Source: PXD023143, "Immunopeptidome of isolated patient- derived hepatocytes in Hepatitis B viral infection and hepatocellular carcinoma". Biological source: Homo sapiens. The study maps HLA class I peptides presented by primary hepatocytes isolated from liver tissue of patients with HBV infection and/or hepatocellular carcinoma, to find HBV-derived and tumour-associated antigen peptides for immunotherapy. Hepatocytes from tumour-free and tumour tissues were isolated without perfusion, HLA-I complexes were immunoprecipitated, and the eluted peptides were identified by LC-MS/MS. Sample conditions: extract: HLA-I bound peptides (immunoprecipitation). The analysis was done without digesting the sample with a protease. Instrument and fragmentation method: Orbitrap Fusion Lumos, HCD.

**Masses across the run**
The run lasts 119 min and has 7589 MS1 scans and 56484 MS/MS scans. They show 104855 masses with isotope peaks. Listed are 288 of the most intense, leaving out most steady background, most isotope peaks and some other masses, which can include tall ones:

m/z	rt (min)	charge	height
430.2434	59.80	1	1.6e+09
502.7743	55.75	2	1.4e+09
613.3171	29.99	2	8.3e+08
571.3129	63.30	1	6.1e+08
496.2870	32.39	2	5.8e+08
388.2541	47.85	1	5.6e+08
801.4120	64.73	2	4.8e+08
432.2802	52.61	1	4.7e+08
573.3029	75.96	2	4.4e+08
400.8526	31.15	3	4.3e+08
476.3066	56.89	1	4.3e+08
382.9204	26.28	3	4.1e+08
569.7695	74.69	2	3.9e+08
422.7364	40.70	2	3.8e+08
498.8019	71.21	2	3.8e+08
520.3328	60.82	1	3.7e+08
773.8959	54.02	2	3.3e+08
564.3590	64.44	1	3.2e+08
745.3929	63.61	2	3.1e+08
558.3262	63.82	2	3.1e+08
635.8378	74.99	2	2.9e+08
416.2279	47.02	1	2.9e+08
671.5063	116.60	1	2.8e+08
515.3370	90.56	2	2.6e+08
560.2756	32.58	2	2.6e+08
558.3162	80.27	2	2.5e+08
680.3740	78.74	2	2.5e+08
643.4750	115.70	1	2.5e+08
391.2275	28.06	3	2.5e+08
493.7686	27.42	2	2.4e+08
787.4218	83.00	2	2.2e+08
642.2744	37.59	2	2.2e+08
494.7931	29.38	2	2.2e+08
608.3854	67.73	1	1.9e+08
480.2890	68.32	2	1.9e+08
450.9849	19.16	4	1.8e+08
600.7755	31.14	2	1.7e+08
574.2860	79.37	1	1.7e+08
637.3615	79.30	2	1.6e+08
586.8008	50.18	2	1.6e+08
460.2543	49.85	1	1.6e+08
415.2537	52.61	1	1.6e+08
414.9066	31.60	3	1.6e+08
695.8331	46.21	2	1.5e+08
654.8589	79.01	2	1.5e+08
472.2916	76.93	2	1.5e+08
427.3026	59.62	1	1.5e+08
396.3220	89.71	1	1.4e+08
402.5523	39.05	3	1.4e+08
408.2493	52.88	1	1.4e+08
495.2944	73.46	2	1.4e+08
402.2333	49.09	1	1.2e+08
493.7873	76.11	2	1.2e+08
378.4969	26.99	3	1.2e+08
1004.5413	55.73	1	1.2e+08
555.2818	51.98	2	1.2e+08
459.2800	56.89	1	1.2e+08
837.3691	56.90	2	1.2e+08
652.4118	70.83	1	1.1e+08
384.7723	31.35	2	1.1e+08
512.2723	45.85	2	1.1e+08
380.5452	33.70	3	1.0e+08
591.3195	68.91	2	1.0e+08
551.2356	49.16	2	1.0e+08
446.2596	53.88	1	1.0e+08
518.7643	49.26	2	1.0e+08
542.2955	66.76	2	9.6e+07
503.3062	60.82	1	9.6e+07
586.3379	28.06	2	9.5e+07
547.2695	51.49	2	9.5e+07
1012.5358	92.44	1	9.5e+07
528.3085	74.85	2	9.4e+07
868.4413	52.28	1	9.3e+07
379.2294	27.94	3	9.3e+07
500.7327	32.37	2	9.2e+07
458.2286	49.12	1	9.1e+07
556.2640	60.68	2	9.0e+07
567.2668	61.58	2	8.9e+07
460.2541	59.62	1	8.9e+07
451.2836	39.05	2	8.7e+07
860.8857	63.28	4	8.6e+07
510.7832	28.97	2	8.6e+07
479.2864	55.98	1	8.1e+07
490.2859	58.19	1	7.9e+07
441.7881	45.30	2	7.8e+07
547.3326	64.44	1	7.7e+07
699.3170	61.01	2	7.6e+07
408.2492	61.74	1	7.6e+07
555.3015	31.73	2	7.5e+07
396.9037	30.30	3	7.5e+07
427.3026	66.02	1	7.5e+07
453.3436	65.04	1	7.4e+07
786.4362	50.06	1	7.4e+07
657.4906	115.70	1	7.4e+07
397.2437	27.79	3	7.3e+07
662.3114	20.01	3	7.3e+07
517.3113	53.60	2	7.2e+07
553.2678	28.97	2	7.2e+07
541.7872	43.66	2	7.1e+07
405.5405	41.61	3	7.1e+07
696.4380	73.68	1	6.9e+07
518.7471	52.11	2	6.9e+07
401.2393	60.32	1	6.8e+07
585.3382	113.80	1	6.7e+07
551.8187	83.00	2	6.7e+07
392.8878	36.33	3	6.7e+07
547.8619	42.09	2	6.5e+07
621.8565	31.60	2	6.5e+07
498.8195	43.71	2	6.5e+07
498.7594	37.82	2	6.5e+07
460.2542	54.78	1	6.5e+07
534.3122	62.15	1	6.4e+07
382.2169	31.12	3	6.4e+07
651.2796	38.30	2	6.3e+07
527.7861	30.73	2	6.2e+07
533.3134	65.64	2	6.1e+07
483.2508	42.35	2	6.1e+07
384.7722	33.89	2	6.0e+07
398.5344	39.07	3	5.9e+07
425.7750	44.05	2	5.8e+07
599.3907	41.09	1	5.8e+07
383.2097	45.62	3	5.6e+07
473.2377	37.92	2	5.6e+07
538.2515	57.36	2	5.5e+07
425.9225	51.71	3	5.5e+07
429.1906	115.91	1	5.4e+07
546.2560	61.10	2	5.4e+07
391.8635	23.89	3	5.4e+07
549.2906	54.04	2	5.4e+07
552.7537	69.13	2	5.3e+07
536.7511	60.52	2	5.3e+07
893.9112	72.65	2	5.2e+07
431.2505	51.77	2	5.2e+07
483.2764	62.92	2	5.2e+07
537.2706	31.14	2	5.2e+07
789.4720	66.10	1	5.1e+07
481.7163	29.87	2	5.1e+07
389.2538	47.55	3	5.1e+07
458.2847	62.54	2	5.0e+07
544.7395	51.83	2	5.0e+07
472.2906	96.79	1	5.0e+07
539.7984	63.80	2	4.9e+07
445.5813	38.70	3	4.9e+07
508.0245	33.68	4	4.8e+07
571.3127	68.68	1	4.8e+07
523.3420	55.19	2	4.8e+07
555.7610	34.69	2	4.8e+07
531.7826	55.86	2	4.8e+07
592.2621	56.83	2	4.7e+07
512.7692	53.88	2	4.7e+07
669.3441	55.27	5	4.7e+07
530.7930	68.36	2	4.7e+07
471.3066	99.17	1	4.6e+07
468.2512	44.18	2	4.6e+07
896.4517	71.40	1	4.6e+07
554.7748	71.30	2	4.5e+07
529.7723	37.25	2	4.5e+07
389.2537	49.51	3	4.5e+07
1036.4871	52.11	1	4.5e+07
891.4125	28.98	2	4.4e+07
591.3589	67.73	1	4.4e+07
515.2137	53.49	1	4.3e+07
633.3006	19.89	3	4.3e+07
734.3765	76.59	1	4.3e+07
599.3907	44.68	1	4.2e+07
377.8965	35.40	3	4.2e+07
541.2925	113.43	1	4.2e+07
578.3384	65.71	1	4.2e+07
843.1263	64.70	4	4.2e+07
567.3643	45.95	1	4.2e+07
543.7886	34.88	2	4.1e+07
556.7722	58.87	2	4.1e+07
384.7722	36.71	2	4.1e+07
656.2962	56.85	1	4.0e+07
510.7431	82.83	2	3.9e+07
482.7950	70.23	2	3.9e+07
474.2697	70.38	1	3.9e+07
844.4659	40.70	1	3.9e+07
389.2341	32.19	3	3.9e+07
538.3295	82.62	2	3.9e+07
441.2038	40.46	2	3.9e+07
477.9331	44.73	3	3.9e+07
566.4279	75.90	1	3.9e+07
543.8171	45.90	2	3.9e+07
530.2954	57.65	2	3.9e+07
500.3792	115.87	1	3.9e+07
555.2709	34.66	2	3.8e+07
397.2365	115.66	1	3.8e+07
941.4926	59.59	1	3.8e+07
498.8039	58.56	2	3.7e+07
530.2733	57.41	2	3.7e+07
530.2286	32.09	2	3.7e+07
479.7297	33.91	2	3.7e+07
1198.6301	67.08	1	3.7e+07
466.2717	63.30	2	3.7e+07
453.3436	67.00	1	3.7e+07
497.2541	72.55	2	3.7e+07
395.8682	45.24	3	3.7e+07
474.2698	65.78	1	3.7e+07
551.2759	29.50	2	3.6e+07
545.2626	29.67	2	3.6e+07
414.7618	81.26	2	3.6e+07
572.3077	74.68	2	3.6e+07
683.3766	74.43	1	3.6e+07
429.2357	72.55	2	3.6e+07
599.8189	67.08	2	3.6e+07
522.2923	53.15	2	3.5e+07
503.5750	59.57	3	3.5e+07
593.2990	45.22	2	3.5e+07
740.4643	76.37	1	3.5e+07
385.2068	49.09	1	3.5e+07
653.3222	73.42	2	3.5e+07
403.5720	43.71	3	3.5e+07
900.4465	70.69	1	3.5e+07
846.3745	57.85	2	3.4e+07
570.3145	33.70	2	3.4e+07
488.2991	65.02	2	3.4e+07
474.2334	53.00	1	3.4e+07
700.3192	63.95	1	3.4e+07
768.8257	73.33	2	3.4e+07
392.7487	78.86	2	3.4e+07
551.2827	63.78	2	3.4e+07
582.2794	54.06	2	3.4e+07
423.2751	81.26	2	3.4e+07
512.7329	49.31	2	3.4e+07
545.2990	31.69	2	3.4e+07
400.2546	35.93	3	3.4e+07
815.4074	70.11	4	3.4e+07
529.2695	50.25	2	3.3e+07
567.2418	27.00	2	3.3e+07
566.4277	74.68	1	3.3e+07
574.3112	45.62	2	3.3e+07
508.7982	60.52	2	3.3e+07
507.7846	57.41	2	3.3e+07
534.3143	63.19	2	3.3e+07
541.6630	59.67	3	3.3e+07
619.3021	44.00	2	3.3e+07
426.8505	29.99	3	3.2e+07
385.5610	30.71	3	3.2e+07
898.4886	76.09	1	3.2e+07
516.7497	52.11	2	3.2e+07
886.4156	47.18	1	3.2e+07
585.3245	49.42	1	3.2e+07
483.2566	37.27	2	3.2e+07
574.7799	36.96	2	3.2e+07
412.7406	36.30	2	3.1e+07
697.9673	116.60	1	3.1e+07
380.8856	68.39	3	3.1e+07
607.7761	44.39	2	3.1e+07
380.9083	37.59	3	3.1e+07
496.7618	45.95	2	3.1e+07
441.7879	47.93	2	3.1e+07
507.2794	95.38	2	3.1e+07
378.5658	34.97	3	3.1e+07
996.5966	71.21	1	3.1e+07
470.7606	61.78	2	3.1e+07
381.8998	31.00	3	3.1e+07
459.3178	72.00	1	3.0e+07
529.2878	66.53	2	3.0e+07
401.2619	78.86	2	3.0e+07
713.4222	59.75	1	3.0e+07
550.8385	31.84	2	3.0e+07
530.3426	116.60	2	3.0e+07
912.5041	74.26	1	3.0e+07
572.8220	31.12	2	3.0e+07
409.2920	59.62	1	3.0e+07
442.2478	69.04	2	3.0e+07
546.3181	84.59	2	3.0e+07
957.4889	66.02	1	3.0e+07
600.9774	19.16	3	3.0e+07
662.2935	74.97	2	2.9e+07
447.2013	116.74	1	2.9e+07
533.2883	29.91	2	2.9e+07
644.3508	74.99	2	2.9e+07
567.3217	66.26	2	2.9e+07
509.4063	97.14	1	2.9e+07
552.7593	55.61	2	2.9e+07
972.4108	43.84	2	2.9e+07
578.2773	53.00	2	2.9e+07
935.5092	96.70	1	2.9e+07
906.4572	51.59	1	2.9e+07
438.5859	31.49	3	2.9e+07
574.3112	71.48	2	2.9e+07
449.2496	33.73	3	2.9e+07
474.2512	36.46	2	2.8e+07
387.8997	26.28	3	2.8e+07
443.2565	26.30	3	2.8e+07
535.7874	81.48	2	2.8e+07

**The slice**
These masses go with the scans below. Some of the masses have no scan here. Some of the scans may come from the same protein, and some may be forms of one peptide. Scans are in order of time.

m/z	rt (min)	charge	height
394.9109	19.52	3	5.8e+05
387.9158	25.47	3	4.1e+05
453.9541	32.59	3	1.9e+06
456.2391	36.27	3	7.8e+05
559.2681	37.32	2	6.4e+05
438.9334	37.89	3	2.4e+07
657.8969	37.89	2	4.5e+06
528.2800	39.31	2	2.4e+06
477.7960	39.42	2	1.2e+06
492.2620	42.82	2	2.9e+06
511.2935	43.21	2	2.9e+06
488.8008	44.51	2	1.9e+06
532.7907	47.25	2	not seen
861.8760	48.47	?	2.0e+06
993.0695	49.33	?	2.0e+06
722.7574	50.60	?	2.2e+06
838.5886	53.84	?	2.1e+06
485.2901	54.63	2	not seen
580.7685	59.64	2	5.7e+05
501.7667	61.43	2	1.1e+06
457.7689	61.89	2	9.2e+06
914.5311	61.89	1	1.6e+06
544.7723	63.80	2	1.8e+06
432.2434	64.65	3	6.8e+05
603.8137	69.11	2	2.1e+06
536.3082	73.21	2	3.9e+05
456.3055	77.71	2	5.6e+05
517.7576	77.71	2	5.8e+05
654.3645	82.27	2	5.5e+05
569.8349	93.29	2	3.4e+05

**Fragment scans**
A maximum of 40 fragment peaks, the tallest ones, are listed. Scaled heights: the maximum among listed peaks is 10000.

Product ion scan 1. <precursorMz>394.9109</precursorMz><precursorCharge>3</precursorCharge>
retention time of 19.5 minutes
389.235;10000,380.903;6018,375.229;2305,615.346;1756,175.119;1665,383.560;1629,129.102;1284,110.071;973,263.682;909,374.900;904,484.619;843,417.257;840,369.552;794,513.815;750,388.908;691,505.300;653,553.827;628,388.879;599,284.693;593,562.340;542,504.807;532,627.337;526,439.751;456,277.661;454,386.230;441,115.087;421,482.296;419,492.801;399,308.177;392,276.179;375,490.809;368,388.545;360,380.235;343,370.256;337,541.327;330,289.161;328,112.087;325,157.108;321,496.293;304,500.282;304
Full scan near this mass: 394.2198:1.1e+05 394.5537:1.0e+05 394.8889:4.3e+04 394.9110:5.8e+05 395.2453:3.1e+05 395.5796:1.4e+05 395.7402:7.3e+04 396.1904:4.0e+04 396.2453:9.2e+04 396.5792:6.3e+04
Candidate peptides: {"RVRRPETLR": 0.99}
Source protein: Nipped-B-like protein (NIPBL, Q6KC79)
Peak assignments:
imm R-NH3	112.087
y1-H2O	157.108
y1	175.119
b4-NH3++	276.179
b4++	284.693
y5++	308.177
y6++	386.230
prec-H2O+++	388.908
prec-NH3+++	389.235
b7-NH3++	439.751
b8-NH3++	496.293
y4-H2O	500.282
b8++	504.807
y8-NH3++	505.300
y8++	513.815
y5	615.346

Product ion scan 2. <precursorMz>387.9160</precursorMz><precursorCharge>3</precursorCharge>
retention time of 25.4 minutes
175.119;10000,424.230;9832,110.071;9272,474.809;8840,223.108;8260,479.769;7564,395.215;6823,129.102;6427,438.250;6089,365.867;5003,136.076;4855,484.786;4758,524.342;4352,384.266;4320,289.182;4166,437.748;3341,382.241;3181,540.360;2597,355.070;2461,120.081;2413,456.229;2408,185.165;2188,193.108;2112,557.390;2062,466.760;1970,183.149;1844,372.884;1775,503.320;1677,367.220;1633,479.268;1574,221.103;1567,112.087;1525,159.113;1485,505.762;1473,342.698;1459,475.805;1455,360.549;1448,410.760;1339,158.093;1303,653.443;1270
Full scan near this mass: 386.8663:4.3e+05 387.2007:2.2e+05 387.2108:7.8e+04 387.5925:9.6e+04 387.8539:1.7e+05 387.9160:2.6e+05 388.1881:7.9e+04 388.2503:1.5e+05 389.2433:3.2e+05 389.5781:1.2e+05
Candidate peptides: {"RTHPLLIRR": 0.60, "RTHPLLLRR": 0.35}
I/L variants: identical fragment masses.
Source protein: DmX-like protein 2 (DMXL2, Q8TDJ6) (or a close relative)
Peak assignments for the first candidate:
imm H	110.071
imm R-NH3	112.087
y1-NH3	158.093
y1	175.119
a3	367.220
prec-NH3+++	382.241
y6++	384.266
b3	395.215
y8++	503.320
y4-NH3	540.360
y4	557.390
y5-NH3	653.443

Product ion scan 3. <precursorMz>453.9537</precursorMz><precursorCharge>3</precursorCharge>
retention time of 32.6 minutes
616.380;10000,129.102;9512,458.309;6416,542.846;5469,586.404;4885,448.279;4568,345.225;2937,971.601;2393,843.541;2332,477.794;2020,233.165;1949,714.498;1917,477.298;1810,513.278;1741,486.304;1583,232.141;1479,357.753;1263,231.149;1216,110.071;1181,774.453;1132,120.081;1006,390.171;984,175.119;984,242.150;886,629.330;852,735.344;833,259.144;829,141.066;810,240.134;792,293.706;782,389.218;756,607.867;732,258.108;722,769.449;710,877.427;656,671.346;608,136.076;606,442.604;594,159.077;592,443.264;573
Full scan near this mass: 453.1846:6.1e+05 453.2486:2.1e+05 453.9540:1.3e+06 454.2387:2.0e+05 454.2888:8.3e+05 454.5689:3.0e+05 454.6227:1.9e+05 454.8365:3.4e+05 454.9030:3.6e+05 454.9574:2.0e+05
Candidate peptides: {"KFIQEKKLIGR": 0.99}
Source protein: Eukaryotic peptide chain release factor subunit 1 (ETF1, P62495)
Peak assignments:
imm F	120.081
y1	175.119
y2	232.141
int IQ	242.150
int QE	258.108
b2-NH3	259.144
y5++	293.706
y3	345.225
y6++	357.753
int FIQ	389.218
b7-NH3++	443.264
prec-NH3+++	448.279
y4	458.309
y8-H2O++	477.298
y8-NH3++	477.794
y8++	486.304
y9++	542.846
y5	586.404
y10-NH3++	607.867
y10++	616.380
b5-NH3	629.330
y6	714.498
b6	774.453
y7	843.541
y8	971.601

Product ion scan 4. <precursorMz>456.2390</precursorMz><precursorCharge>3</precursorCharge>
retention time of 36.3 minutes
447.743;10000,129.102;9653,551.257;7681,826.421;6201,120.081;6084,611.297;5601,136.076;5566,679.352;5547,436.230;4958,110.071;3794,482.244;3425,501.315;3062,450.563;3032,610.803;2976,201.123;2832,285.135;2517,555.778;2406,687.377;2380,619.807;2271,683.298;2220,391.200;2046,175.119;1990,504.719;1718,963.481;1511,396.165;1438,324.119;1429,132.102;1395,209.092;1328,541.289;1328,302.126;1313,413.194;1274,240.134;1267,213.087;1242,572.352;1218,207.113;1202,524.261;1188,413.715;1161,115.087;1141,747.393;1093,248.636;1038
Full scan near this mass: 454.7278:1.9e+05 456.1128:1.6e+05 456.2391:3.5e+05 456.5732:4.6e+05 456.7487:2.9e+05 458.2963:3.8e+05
Candidate peptides: {"KQFHFKDFNR": 0.99}
Source protein: Pterin-4-alpha-carbinolamine dehydratase (PCBD1, P61457)
Peak assignments:
imm H	110.071
b2-H2O++	120.081
y1	175.119
b2-NH3	240.134
int FH	285.135
int FKD	391.200
int QFH	413.194
y6++	413.715
y3	436.230
prec-NH3+++	450.563
y7++	482.244
b4-NH3	524.261
b4	541.289
y4	551.257
y8++	555.778
y9-H2O++	610.803
y9-NH3++	611.297
y9++	619.807
y5	679.352
y6	826.421
y7	963.481

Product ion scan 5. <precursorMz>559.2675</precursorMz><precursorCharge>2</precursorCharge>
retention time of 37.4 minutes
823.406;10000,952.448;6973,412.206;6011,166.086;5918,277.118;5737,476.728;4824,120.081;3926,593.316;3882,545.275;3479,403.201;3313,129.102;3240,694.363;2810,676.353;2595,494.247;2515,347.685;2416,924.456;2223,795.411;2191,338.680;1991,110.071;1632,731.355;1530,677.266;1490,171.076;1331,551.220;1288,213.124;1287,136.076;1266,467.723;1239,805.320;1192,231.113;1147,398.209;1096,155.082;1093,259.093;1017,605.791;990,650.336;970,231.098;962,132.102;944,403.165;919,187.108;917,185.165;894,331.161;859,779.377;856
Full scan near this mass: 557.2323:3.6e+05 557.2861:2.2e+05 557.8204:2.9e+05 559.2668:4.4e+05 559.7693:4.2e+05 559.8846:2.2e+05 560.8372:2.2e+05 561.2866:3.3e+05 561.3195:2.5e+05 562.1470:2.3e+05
Candidate peptides: {"HRAEVTEEF": 0.98}
Source protein: snRNA-activating protein complex subunit 1 (SNAPC1, Q16533)
Peak assignments:
imm H	110.071
imm F	120.081
y1	166.086
int TE	231.098
int EE	259.093
y2-H2O	277.118
b6-H2O++	338.680
b6++	347.685
b7-H2O++	403.201
b7++	412.206
b8-H2O++	467.723
b8++	476.728
b4	494.247
b5	593.316
b6-H2O	676.353
b6	694.363
a7	795.411
b7	823.406
a8	924.456
b8	952.448

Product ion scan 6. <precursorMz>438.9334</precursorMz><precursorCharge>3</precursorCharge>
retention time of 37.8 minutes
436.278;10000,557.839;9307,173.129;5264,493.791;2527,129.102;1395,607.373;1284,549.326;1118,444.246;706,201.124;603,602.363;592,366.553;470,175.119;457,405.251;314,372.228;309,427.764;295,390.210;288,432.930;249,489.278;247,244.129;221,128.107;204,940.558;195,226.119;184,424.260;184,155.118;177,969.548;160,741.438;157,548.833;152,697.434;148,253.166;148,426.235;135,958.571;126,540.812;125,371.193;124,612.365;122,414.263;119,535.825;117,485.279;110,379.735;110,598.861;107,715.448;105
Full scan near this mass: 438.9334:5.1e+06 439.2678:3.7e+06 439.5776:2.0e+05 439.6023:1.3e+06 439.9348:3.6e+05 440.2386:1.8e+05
Candidate peptides: {"TVKDLRLVTNR": 0.99}
Source protein: Spliceosome associated factor 3, U4/U6 recycling protein (SART3, Q15020)
Peak assignments:
a2	173.129
y1	175.119
b2	201.124
int KD	244.129
y9+++	372.228
y6++	379.735
y3	390.210
b7-NH3++	405.251
b4-H2O	426.235
y7-NH3++	427.764
prec-H2O+++	432.930
y7++	436.278
b4	444.246
y8-NH3++	485.279
y4	489.278
y8++	493.791
y9-H2O++	548.833
y9-NH3++	549.326
y9++	557.839
y10-NH3++	598.861
y5	602.363
y10++	607.373
y6-NH3	741.438
y8-NH3	969.548

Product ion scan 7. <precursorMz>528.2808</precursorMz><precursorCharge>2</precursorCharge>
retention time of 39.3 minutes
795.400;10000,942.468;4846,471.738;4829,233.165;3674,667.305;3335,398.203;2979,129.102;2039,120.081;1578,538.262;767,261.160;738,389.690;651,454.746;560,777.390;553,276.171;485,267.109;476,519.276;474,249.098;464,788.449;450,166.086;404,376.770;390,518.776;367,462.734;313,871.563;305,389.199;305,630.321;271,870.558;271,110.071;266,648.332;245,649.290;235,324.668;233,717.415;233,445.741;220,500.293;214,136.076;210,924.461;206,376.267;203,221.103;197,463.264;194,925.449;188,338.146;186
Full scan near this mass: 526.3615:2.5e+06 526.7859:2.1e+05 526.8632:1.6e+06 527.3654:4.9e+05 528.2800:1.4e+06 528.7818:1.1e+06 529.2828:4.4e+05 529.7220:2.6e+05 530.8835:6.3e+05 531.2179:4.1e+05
Candidate peptides: {"IFKERESF": 0.99}
Source protein: Activating signal cointegrator 1 complex subunit 1 (ASCC1, Q8N9N2)
Peak assignments:
imm F	120.081
y1	166.086
a2	233.165
b2	261.160
int FK	276.171
y6-H2O++	389.199
y6-NH3++	389.690
y6++	398.203
b7++	445.741
y7-H2O++	462.734
y7++	471.738
prec-H2O++	519.276
y4	538.262
y5-H2O	649.290
y5	667.305
y6-H2O	777.390
y6	795.400
y7-H2O	924.461
y7-NH3	925.449
y7	942.468

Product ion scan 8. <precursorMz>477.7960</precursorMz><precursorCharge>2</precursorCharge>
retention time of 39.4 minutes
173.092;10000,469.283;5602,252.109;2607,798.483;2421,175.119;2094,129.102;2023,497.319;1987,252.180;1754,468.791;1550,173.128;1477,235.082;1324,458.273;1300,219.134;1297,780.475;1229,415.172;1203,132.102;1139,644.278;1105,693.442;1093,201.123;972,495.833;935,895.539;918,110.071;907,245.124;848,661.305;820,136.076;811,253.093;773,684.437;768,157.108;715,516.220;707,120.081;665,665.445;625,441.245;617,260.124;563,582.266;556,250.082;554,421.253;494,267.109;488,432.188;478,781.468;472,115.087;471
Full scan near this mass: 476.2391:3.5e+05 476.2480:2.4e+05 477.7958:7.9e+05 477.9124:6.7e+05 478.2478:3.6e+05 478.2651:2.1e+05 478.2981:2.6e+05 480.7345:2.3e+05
Candidate peptides: {"RNLIPVSR": 0.99}
Source protein: Sp110 nuclear body protein (SP110, Q9HB58)
Peak assignments:
y1-H2O	157.108
y1	175.119
y2-NH3	245.124
y4-NH3	441.245
y4	458.273
prec-H2O++	468.791
prec-NH3++	469.283
b4	497.319
a6	665.445
y6	684.437
b6	693.442
b7	780.475
y7	798.483

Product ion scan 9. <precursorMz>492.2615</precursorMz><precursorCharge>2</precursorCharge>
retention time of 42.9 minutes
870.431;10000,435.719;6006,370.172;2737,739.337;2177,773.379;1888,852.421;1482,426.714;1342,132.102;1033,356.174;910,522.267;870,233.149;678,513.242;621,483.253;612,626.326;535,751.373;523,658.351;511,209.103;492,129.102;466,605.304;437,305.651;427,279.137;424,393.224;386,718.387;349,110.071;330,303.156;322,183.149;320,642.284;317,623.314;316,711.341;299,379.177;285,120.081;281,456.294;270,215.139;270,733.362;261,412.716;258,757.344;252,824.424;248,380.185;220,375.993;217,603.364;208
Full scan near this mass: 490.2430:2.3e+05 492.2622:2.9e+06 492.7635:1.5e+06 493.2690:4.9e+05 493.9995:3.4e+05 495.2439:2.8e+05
Candidate peptides: {"IPDRSGPEL": 0.98}
Source protein: Mineralization regulator ANKH (ANKH, Q9HCJ1)
Peak assignments:
y1	132.102
a2	183.149
b8++	426.714
y8++	435.719
prec-H2O++	483.253
int PDRSG	513.242
b6	626.326
y6	658.351
y7	773.379
a8	824.424
b8	852.421
y8	870.431
Likely co-fragmented peptide: HAALETQTL/2 at m/z 492.26, with b2 209.103, y2 233.149, b4 393.224, b5 522.267, b6 623.314, b7 751.373

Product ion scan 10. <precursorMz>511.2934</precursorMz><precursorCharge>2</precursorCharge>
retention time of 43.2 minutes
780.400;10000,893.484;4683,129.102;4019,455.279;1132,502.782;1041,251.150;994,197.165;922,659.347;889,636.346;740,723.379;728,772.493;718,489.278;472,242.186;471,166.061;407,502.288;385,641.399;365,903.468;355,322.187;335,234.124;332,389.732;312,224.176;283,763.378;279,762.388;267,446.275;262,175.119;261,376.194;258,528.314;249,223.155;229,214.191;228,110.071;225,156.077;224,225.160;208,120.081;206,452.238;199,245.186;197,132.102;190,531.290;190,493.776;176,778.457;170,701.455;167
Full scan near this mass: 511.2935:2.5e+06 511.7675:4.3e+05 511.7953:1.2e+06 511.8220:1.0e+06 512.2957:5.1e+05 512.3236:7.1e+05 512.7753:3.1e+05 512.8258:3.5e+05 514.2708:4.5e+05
Candidate peptides: {"KIGSFLSNR": 0.99}
Source protein: Centrosomal protein 43 (CEP43, O95684)
Peak assignments:
imm F	120.081
y1	175.119
a2	214.191
b2-H2O	224.176
b2-NH3	225.160
b2	242.186
y3	376.194
y4	489.278
prec-H2O++	502.288
prec-NH3++	502.782
y5	636.346
y6	723.379
y7-H2O	762.388
y7-NH3	763.378
y7	780.400
y8	893.484
Likely co-fragmented peptide: IHAVTKQLL/2 at m/z 511.82, with y1 132.102, y2 245.186, b2 251.150, b3 322.187, y6 701.455, y7 772.493, b7 778.457

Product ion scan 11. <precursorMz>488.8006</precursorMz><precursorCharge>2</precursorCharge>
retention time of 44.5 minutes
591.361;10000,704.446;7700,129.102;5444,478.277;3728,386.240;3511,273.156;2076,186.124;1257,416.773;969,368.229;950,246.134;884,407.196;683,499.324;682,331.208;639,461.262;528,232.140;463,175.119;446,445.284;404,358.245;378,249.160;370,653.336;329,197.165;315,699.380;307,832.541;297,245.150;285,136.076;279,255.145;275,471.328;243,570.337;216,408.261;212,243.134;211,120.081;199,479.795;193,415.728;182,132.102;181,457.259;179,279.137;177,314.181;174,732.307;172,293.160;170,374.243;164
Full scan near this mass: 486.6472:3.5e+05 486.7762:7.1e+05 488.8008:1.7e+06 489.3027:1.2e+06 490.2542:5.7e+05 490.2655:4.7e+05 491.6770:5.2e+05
Candidate peptides: {"SGKIIFVGR": 0.99}
Source protein: Polyadenylate-binding protein 4 (PABPC4, Q13310)
Peak assignments:
imm F	120.081
y1	175.119
int GK	186.124
y2	232.140
b3-H2O	255.145
b3	273.156
y3-NH3	314.181
y3	331.208
a4	358.245
b4-H2O	368.229
int IIF	374.243
b4	386.240
y7-NH3++	408.261
y7++	416.773
y8++	445.284
a5	471.328
y4	478.277
prec-H2O++	479.795
b5	499.324
y5	591.361
y6	704.446
y7	832.541

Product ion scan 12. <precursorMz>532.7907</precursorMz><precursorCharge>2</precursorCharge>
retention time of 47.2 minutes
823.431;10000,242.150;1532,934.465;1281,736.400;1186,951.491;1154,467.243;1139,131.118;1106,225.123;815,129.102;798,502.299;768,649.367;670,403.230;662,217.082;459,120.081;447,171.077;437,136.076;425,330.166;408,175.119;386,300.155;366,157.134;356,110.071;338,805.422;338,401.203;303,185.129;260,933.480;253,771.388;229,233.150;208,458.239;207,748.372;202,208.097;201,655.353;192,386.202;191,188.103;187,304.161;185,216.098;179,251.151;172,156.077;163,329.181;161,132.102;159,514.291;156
Candidate peptides: {"IQSSFVVER": 0.99}
Source protein: Signal transducer and activator of transcription 1-alpha/beta (STAT1, P42224)
Peak assignments:
imm F	120.081
y1	175.119
int QS-CO	188.103
int QS	216.098
b2-NH3	225.123
b2	242.150
y2	304.161
b3	329.181
y3-NH3	386.202
y3	403.230
y8-H2O++	467.243
y4	502.299
y5	649.367
y6	736.400
y7-H2O	805.422
y7	823.431
y8-H2O	933.480
y8-NH3	934.465
y8	951.491

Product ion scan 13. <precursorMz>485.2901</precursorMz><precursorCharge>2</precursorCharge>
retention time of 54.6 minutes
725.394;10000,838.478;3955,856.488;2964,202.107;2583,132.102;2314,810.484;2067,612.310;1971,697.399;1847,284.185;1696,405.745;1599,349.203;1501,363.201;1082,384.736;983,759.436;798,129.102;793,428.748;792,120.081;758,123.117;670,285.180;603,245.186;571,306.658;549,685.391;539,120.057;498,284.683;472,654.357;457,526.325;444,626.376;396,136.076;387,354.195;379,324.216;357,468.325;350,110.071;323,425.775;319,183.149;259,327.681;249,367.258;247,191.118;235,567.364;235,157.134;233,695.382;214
Candidate peptides: {"LPERASAIL": 0.99}
Source protein: 17-beta-hydroxysteroid dehydrogenase 13 (HSD17B13, Q7Z5P4)
Peak assignments:
y1	132.102
a2	183.149
y2	245.186
b6++	327.681
b7-H2O++	354.195
b7++	363.201
y8++	428.748
int PERASA	612.310
b6	654.357
a7	697.399
b7	725.394
y7	759.436
a8	810.484
b8	838.478
y8	856.488

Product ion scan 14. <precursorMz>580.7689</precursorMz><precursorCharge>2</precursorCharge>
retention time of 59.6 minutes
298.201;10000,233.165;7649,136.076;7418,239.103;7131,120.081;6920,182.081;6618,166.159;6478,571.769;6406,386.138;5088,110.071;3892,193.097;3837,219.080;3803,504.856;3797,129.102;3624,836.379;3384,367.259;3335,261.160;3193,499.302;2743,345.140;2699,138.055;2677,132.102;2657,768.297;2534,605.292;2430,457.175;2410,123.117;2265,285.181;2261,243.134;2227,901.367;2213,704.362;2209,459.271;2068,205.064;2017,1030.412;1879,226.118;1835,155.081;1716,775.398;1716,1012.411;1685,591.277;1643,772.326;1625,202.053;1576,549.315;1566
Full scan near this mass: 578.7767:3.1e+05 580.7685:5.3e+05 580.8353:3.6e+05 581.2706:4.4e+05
Candidate peptides: {"IFSEQVAM[+15.9949]GY": 0.99}
Source protein: Protein RCC2 (RCC2, Q9P258)
Peak assignments:
imm F	120.081
imm Y	136.076
y1	182.081
int M[+15.9949]G	205.064
int AM[+15.9949]	219.080
a2	233.165
y2	239.103
b2	261.160
int SEQ	345.140
y3	386.138
y4	457.175
b5	605.292
b6	704.362
b7	775.398
y8-CH4SO	836.379
y9-NH3	1030.412

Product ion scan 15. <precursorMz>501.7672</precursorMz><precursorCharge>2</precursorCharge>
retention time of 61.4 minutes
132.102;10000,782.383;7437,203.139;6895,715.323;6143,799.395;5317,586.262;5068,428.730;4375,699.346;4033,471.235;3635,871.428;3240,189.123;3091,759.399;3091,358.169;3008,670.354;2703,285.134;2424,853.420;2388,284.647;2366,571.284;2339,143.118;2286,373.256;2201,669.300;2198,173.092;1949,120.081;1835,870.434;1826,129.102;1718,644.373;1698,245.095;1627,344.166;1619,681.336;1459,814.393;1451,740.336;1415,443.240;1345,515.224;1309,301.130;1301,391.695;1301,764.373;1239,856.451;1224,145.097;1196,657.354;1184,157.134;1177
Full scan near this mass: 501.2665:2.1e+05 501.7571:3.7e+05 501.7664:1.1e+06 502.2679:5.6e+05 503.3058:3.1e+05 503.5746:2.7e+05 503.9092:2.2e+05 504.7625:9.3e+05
Candidate peptides: {"FHTEALTAL": 0.99}
Source protein: Eukaryotic peptide chain release factor subunit 1 (ETF1, P62495)
Peak assignments:
imm F	120.081
y1	132.102
int TA-CO	145.097
int TA	173.092
y2	203.139
b2	285.134
b7-H2O++	391.695
b4	515.224
b5	586.262
b6-H2O	681.336
b6	699.346
b7-H2O	782.383
b8-H2O	853.420
b8	871.428
Likely co-fragmented peptide: FPDGVDVRV/2 at m/z 502.26, with y3 373.256, y6 644.373, y7 759.399, y8 856.451

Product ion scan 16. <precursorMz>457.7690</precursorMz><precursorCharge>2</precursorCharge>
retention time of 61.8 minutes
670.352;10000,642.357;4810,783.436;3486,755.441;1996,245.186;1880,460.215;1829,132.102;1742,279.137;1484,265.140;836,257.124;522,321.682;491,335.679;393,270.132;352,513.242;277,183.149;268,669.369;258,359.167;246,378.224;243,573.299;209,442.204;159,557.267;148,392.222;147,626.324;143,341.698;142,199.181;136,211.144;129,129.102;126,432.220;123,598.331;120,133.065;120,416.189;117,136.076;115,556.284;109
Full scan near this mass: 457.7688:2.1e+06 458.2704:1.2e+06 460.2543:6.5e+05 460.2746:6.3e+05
Candidate peptides: {"SRDTPILL": 0.95}
Source protein: Sp110 nuclear body protein (SP110, Q9HB58)
Peak assignments:
y1	132.102
int PI-CO	183.149
int PI	211.144
y2	245.186
b5-H2O++	270.132
b5++	279.137
b6++	335.679
b3	359.167
b7++	392.222
a4	432.220
b4-H2O	442.204
b4	460.215
b5	557.267
a6	642.357
b6	670.352
a7	755.441
b7	783.436

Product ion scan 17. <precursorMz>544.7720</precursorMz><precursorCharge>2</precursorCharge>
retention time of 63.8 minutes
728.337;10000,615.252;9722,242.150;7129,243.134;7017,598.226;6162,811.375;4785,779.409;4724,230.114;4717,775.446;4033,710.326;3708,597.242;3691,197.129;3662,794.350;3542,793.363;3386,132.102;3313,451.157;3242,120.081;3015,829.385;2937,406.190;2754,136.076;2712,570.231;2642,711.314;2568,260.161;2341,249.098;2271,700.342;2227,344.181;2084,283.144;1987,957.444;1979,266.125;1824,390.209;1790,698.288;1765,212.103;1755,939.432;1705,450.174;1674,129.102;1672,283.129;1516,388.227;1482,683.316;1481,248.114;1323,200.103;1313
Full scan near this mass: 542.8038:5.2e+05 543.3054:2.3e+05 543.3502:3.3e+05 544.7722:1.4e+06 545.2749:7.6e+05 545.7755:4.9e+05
Candidate peptides: {"QHSDFLTQI": 0.99}
Source protein: Integrin alpha-D (ITGAD, Q13349)
Peak assignments:
imm F	120.081
y1	132.102
int TQ-H2O	212.103
int TQ	230.114
y2-H2O	242.150
y2-NH3	243.134
b2-H2O	248.114
b2-NH3	249.098
y2	260.161
b2	266.125
y3-NH3	344.181
b7-H2O++	406.190
b4-H2O	450.174
b4-NH3	451.157
b5-H2O	597.242
b5-NH3	598.226
b5	615.252
a6	700.342
b6-H2O	710.326
b6-NH3	711.314
b6	728.337
b7-H2O	811.375
b7	829.385
b8-H2O	939.432
b8	957.444

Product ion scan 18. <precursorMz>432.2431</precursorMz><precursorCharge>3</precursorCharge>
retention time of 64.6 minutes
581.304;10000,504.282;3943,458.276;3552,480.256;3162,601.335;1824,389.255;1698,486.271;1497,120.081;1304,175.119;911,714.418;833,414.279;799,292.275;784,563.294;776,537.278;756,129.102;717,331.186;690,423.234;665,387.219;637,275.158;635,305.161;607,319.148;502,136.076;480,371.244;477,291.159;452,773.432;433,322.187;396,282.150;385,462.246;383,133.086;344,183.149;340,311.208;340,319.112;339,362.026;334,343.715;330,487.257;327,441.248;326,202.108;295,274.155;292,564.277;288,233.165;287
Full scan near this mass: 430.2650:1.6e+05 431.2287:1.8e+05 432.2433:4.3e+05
Candidate peptides: {"KFLDPITGTFR": 0.99}
Source protein: Ubiquitin carboxyl-terminal hydrolase 8 (USP8, P40818)
Peak assignments:
imm F	120.081
y1	175.119
y5-H2O++	282.150
y5++	291.159
y2-NH3	305.161
y2	322.187
b3-H2O	371.244
y7-H2O++	387.219
b3	389.255
y3	423.234
y4-H2O	462.246
y4	480.256
b4-H2O	486.271
b4-NH3	487.257
b4	504.282
y5-H2O	563.294
y5-NH3	564.277
y5	581.304
b5	601.335
b6	714.418
y7-H2O	773.432

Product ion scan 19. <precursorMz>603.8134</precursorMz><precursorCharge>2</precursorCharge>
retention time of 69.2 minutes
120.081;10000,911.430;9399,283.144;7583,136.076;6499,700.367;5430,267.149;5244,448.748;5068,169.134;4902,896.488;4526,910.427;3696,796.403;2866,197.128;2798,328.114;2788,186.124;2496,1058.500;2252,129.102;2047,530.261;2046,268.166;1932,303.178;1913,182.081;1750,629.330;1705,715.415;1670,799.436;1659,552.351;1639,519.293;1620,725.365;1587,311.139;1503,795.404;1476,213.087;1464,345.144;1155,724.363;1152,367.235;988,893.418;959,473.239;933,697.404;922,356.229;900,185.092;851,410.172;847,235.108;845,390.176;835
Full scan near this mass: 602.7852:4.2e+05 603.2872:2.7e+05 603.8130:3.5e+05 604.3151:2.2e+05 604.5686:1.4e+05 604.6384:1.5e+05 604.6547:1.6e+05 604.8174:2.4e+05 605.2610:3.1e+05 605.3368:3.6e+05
Candidate peptides: {"YFPVAVGKYY": 0.99}
Source protein: Complement factor H-related protein 3 (CFHR3, Q02985) (or a close relative)
Peak assignments:
imm F	120.081
imm Y	136.076
int PV-CO	169.134
y1	182.081
int GK	186.124
int PV	197.128
int PVA	268.166
a2	283.144
b2	311.139
y2	345.144
int AVGK	356.229
int PVAV	367.235
y8++	448.748
y3	473.239
y4	530.261
int PVAVGK	552.351
y5	629.330
y6	700.367
y7	799.436
y8	896.488

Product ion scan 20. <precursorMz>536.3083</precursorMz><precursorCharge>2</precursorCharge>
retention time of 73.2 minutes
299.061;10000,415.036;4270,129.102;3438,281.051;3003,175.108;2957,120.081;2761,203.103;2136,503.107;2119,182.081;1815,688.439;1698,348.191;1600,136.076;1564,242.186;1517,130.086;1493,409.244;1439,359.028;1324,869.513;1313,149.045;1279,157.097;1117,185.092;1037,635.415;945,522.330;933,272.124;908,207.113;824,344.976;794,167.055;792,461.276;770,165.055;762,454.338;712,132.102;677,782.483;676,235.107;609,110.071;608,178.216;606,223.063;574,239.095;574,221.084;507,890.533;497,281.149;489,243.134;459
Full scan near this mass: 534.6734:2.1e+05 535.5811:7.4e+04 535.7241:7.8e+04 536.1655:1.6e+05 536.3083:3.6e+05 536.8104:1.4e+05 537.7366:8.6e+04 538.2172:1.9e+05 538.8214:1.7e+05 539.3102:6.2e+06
Candidate peptides: {"TTSFLLKVY": 0.99}
Source protein: Complement factor H-related protein 3 (CFHR3, Q02985) (or a close relative)
Peak assignments:
imm F	120.081
imm Y	136.076
a2	175.108
y1	182.081
b2-H2O	185.092
b2	203.103
b3-H2O	272.124
y2	281.149
int SFL	348.191
y3	409.244
int LLKV	454.338
int SFLL	461.276
y4	522.330
y5	635.415
y6	782.483
y7	869.513
b8	890.533

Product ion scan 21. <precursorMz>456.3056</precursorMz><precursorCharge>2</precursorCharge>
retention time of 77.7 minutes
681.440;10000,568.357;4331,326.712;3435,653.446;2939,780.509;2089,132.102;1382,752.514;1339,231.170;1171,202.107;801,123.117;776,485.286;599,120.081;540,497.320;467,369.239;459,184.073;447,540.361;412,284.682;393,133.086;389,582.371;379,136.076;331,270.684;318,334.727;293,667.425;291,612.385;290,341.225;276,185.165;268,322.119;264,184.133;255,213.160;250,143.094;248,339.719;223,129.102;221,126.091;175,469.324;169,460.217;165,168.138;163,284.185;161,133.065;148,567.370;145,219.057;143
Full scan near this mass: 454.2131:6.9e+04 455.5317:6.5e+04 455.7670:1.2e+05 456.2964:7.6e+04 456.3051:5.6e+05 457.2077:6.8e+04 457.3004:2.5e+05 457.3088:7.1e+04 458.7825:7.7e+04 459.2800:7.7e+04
Candidate peptides: {"GRALVALVL": 0.80, "LVGRAALVL": 0.15}
More than one sequence is compatible with the scan.
Source protein: Endothelin receptor type B (EDNRB, P24530), if the peptide is right
Peak assignments for the first candidate:
y1	132.102
y2-H2O	213.160
y2	231.170
b6++	284.682
b7++	341.225
a5	469.324
b5	497.320
a6	540.361
b6	568.357
a7	653.446
b7	681.440
a8	752.514
b8	780.509

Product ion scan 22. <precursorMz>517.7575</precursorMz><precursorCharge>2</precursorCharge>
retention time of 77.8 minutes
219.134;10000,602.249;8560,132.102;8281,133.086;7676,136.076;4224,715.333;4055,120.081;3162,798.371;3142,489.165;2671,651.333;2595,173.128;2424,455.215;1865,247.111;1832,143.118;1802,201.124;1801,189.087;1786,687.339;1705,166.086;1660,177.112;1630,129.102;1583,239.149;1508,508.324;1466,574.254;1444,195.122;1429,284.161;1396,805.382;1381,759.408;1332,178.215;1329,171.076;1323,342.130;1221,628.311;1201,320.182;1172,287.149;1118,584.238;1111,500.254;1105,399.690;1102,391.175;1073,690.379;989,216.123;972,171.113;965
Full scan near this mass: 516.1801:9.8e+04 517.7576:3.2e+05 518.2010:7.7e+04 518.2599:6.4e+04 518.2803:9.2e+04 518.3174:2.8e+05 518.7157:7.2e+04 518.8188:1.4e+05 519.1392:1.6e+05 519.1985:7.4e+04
Candidate peptides: {"M[+15.9949]PDELLTSL": 0.99}
Source protein: CASP8-associated protein 2 (CASP8AP2, Q9UKL3)
Peak assignments:
y1	132.102
int TS-H2O	171.076
int TS	189.087
y2-H2O	201.124
y2	219.134
y3	320.182
int PDE	342.130
int PDEL	455.215
b4	489.165
a5	574.254
b5-H2O	584.238
b5	602.249
b6-CH4SO	651.333
a6	687.339
b6	715.333
b7-H2O	798.371

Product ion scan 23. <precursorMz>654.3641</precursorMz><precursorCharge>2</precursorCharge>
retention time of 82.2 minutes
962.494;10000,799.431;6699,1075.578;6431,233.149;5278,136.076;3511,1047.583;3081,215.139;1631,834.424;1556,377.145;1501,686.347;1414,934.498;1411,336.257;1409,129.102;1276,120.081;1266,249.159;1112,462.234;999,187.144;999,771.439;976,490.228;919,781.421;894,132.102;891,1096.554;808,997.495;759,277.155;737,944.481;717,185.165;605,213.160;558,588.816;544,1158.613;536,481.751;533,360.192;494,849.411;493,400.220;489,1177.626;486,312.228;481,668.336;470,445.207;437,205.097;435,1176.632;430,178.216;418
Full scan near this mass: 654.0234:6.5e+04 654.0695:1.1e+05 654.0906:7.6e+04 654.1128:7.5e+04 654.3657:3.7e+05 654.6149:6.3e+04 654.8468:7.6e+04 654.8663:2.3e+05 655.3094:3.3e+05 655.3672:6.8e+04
Candidate peptides: {"EADRTLIYITL": 0.99}
Source protein: Actin-related protein 2/3 complex subunit 3 (ARPC3, O15145)
Peak assignments:
y1	132.102
imm Y	136.076
y2-H2O	215.139
y2	233.149
int IY-CO	249.159
int IY	277.155
b7++	400.220
b8++	481.751
b10++	588.816
b6-H2O	668.336
b6	686.347
a7	771.439
b7-H2O	781.421
b7	799.431
a8	934.498
b8-H2O	944.481
b8	962.494
a9	1047.583
b9	1075.578
b10-H2O	1158.613
b10	1176.632
b10 iso1	1177.626

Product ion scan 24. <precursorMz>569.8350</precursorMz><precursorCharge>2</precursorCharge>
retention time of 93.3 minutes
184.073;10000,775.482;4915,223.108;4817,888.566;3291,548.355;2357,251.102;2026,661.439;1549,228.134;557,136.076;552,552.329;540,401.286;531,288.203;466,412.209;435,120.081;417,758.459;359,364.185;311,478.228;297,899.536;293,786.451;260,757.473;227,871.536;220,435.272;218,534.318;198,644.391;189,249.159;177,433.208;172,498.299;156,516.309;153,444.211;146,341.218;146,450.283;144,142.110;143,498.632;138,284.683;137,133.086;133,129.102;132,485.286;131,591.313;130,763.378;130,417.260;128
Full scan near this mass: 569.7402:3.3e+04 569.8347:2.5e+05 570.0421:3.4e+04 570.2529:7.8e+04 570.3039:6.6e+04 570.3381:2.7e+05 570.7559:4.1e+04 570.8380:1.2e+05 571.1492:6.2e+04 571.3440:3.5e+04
Candidate peptides: {"SYINIFLRL": 0.99}
Source protein: 17-beta-hydroxysteroid dehydrogenase 13 (HSD17B13, Q7Z5P4)
Peak assignments:
imm F	120.081
imm Y	136.076
a2	223.108
int IN	228.134
b2	251.102
y2	288.203
int INI	341.218
b3	364.185
y3	401.286
int FLR	417.260
b4	478.228
y4	548.355
b5	591.313
y5	661.439
y6-NH3	758.459
y6	775.482
y7-NH3	871.536
y7	888.566

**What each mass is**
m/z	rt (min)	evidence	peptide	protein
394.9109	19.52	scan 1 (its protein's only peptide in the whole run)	RVRRPETLR	NIPBL (rests on one peptide)
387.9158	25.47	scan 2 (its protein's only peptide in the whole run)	RTHPLLIRR (I or L uncertain)	DMXL2 (or a close relative) (rests on one peptide)
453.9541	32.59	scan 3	KFIQEKKLIGR	ETF1
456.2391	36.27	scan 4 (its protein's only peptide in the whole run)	KQFHFKDFNR	PCBD1 (rests on one peptide)
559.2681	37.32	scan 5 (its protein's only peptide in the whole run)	HRAEVTEEF	SNAPC1 (rests on one peptide)
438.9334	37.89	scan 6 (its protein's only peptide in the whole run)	TVKDLRLVTNR	SART3 (rests on one peptide)
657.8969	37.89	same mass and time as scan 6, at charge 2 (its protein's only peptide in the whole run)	TVKDLRLVTNR	SART3 (rests on one peptide)
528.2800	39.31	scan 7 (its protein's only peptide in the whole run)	IFKERESF	ASCC1 (rests on one peptide)
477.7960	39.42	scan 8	RNLIPVSR	SP110
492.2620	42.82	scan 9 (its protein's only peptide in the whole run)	IPDRSGPEL	ANKH (rests on one peptide)
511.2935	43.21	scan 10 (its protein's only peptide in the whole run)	KIGSFLSNR	CEP43 (rests on one peptide)
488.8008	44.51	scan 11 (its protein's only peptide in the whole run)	SGKIIFVGR	PABPC4 (rests on one peptide)
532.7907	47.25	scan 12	IQSSFVVER	STAT1
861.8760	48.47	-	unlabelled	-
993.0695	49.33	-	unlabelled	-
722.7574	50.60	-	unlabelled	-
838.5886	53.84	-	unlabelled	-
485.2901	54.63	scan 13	LPERASAIL	HSD17B13
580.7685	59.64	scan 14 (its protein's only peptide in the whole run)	IFSEQVAM[+15.9949]GY	RCC2 (rests on one peptide)
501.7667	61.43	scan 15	FHTEALTAL	ETF1
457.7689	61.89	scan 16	SRDTPILL	SP110
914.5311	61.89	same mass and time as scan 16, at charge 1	SRDTPILL	SP110
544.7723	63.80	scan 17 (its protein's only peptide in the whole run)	QHSDFLTQI	ITGAD (rests on one peptide)
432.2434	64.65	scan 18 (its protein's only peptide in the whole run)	KFLDPITGTFR	USP8 (rests on one peptide)
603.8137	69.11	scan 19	YFPVAVGKYY	CFHR3 (or a close relative)
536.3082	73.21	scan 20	TTSFLLKVY	CFHR3 (or a close relative)
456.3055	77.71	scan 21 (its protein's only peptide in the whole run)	GRALVALVL (uncertain)	EDNRB, if the peptide is right (rests on one peptide)
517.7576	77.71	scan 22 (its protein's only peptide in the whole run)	M[+15.9949]PDELLTSL	CASP8AP2 (rests on one peptide)
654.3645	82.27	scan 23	EADRTLIYITL	ARPC3
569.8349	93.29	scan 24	SYINIFLRL	HSD17B13

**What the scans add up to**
- Scans 3 and 15: 2 peptides of Eukaryotic peptide chain release factor subunit 1 (ETF1, P62495). These scans cover residues 131-139 and 279-289 of its 437 residues.
- Scans 8 and 16: 2 peptides of Sp110 nuclear body protein (SP110, Q9HB58). These scans cover residues 56-63 and 114-121 of its 689 residues.
- Scans 13 and 24: 2 peptides of 17-beta-hydroxysteroid dehydrogenase 13 (HSD17B13, Q7Z5P4). These scans cover residues 261-269 and 273-281 of its 300 residues.
- Scans 19 and 20: 2 peptides of Complement factor H-related protein 3 (CFHR3, Q02985). These scans cover residues 42-51 and 221-229 of its 330 residues. Each could also come from a close relative.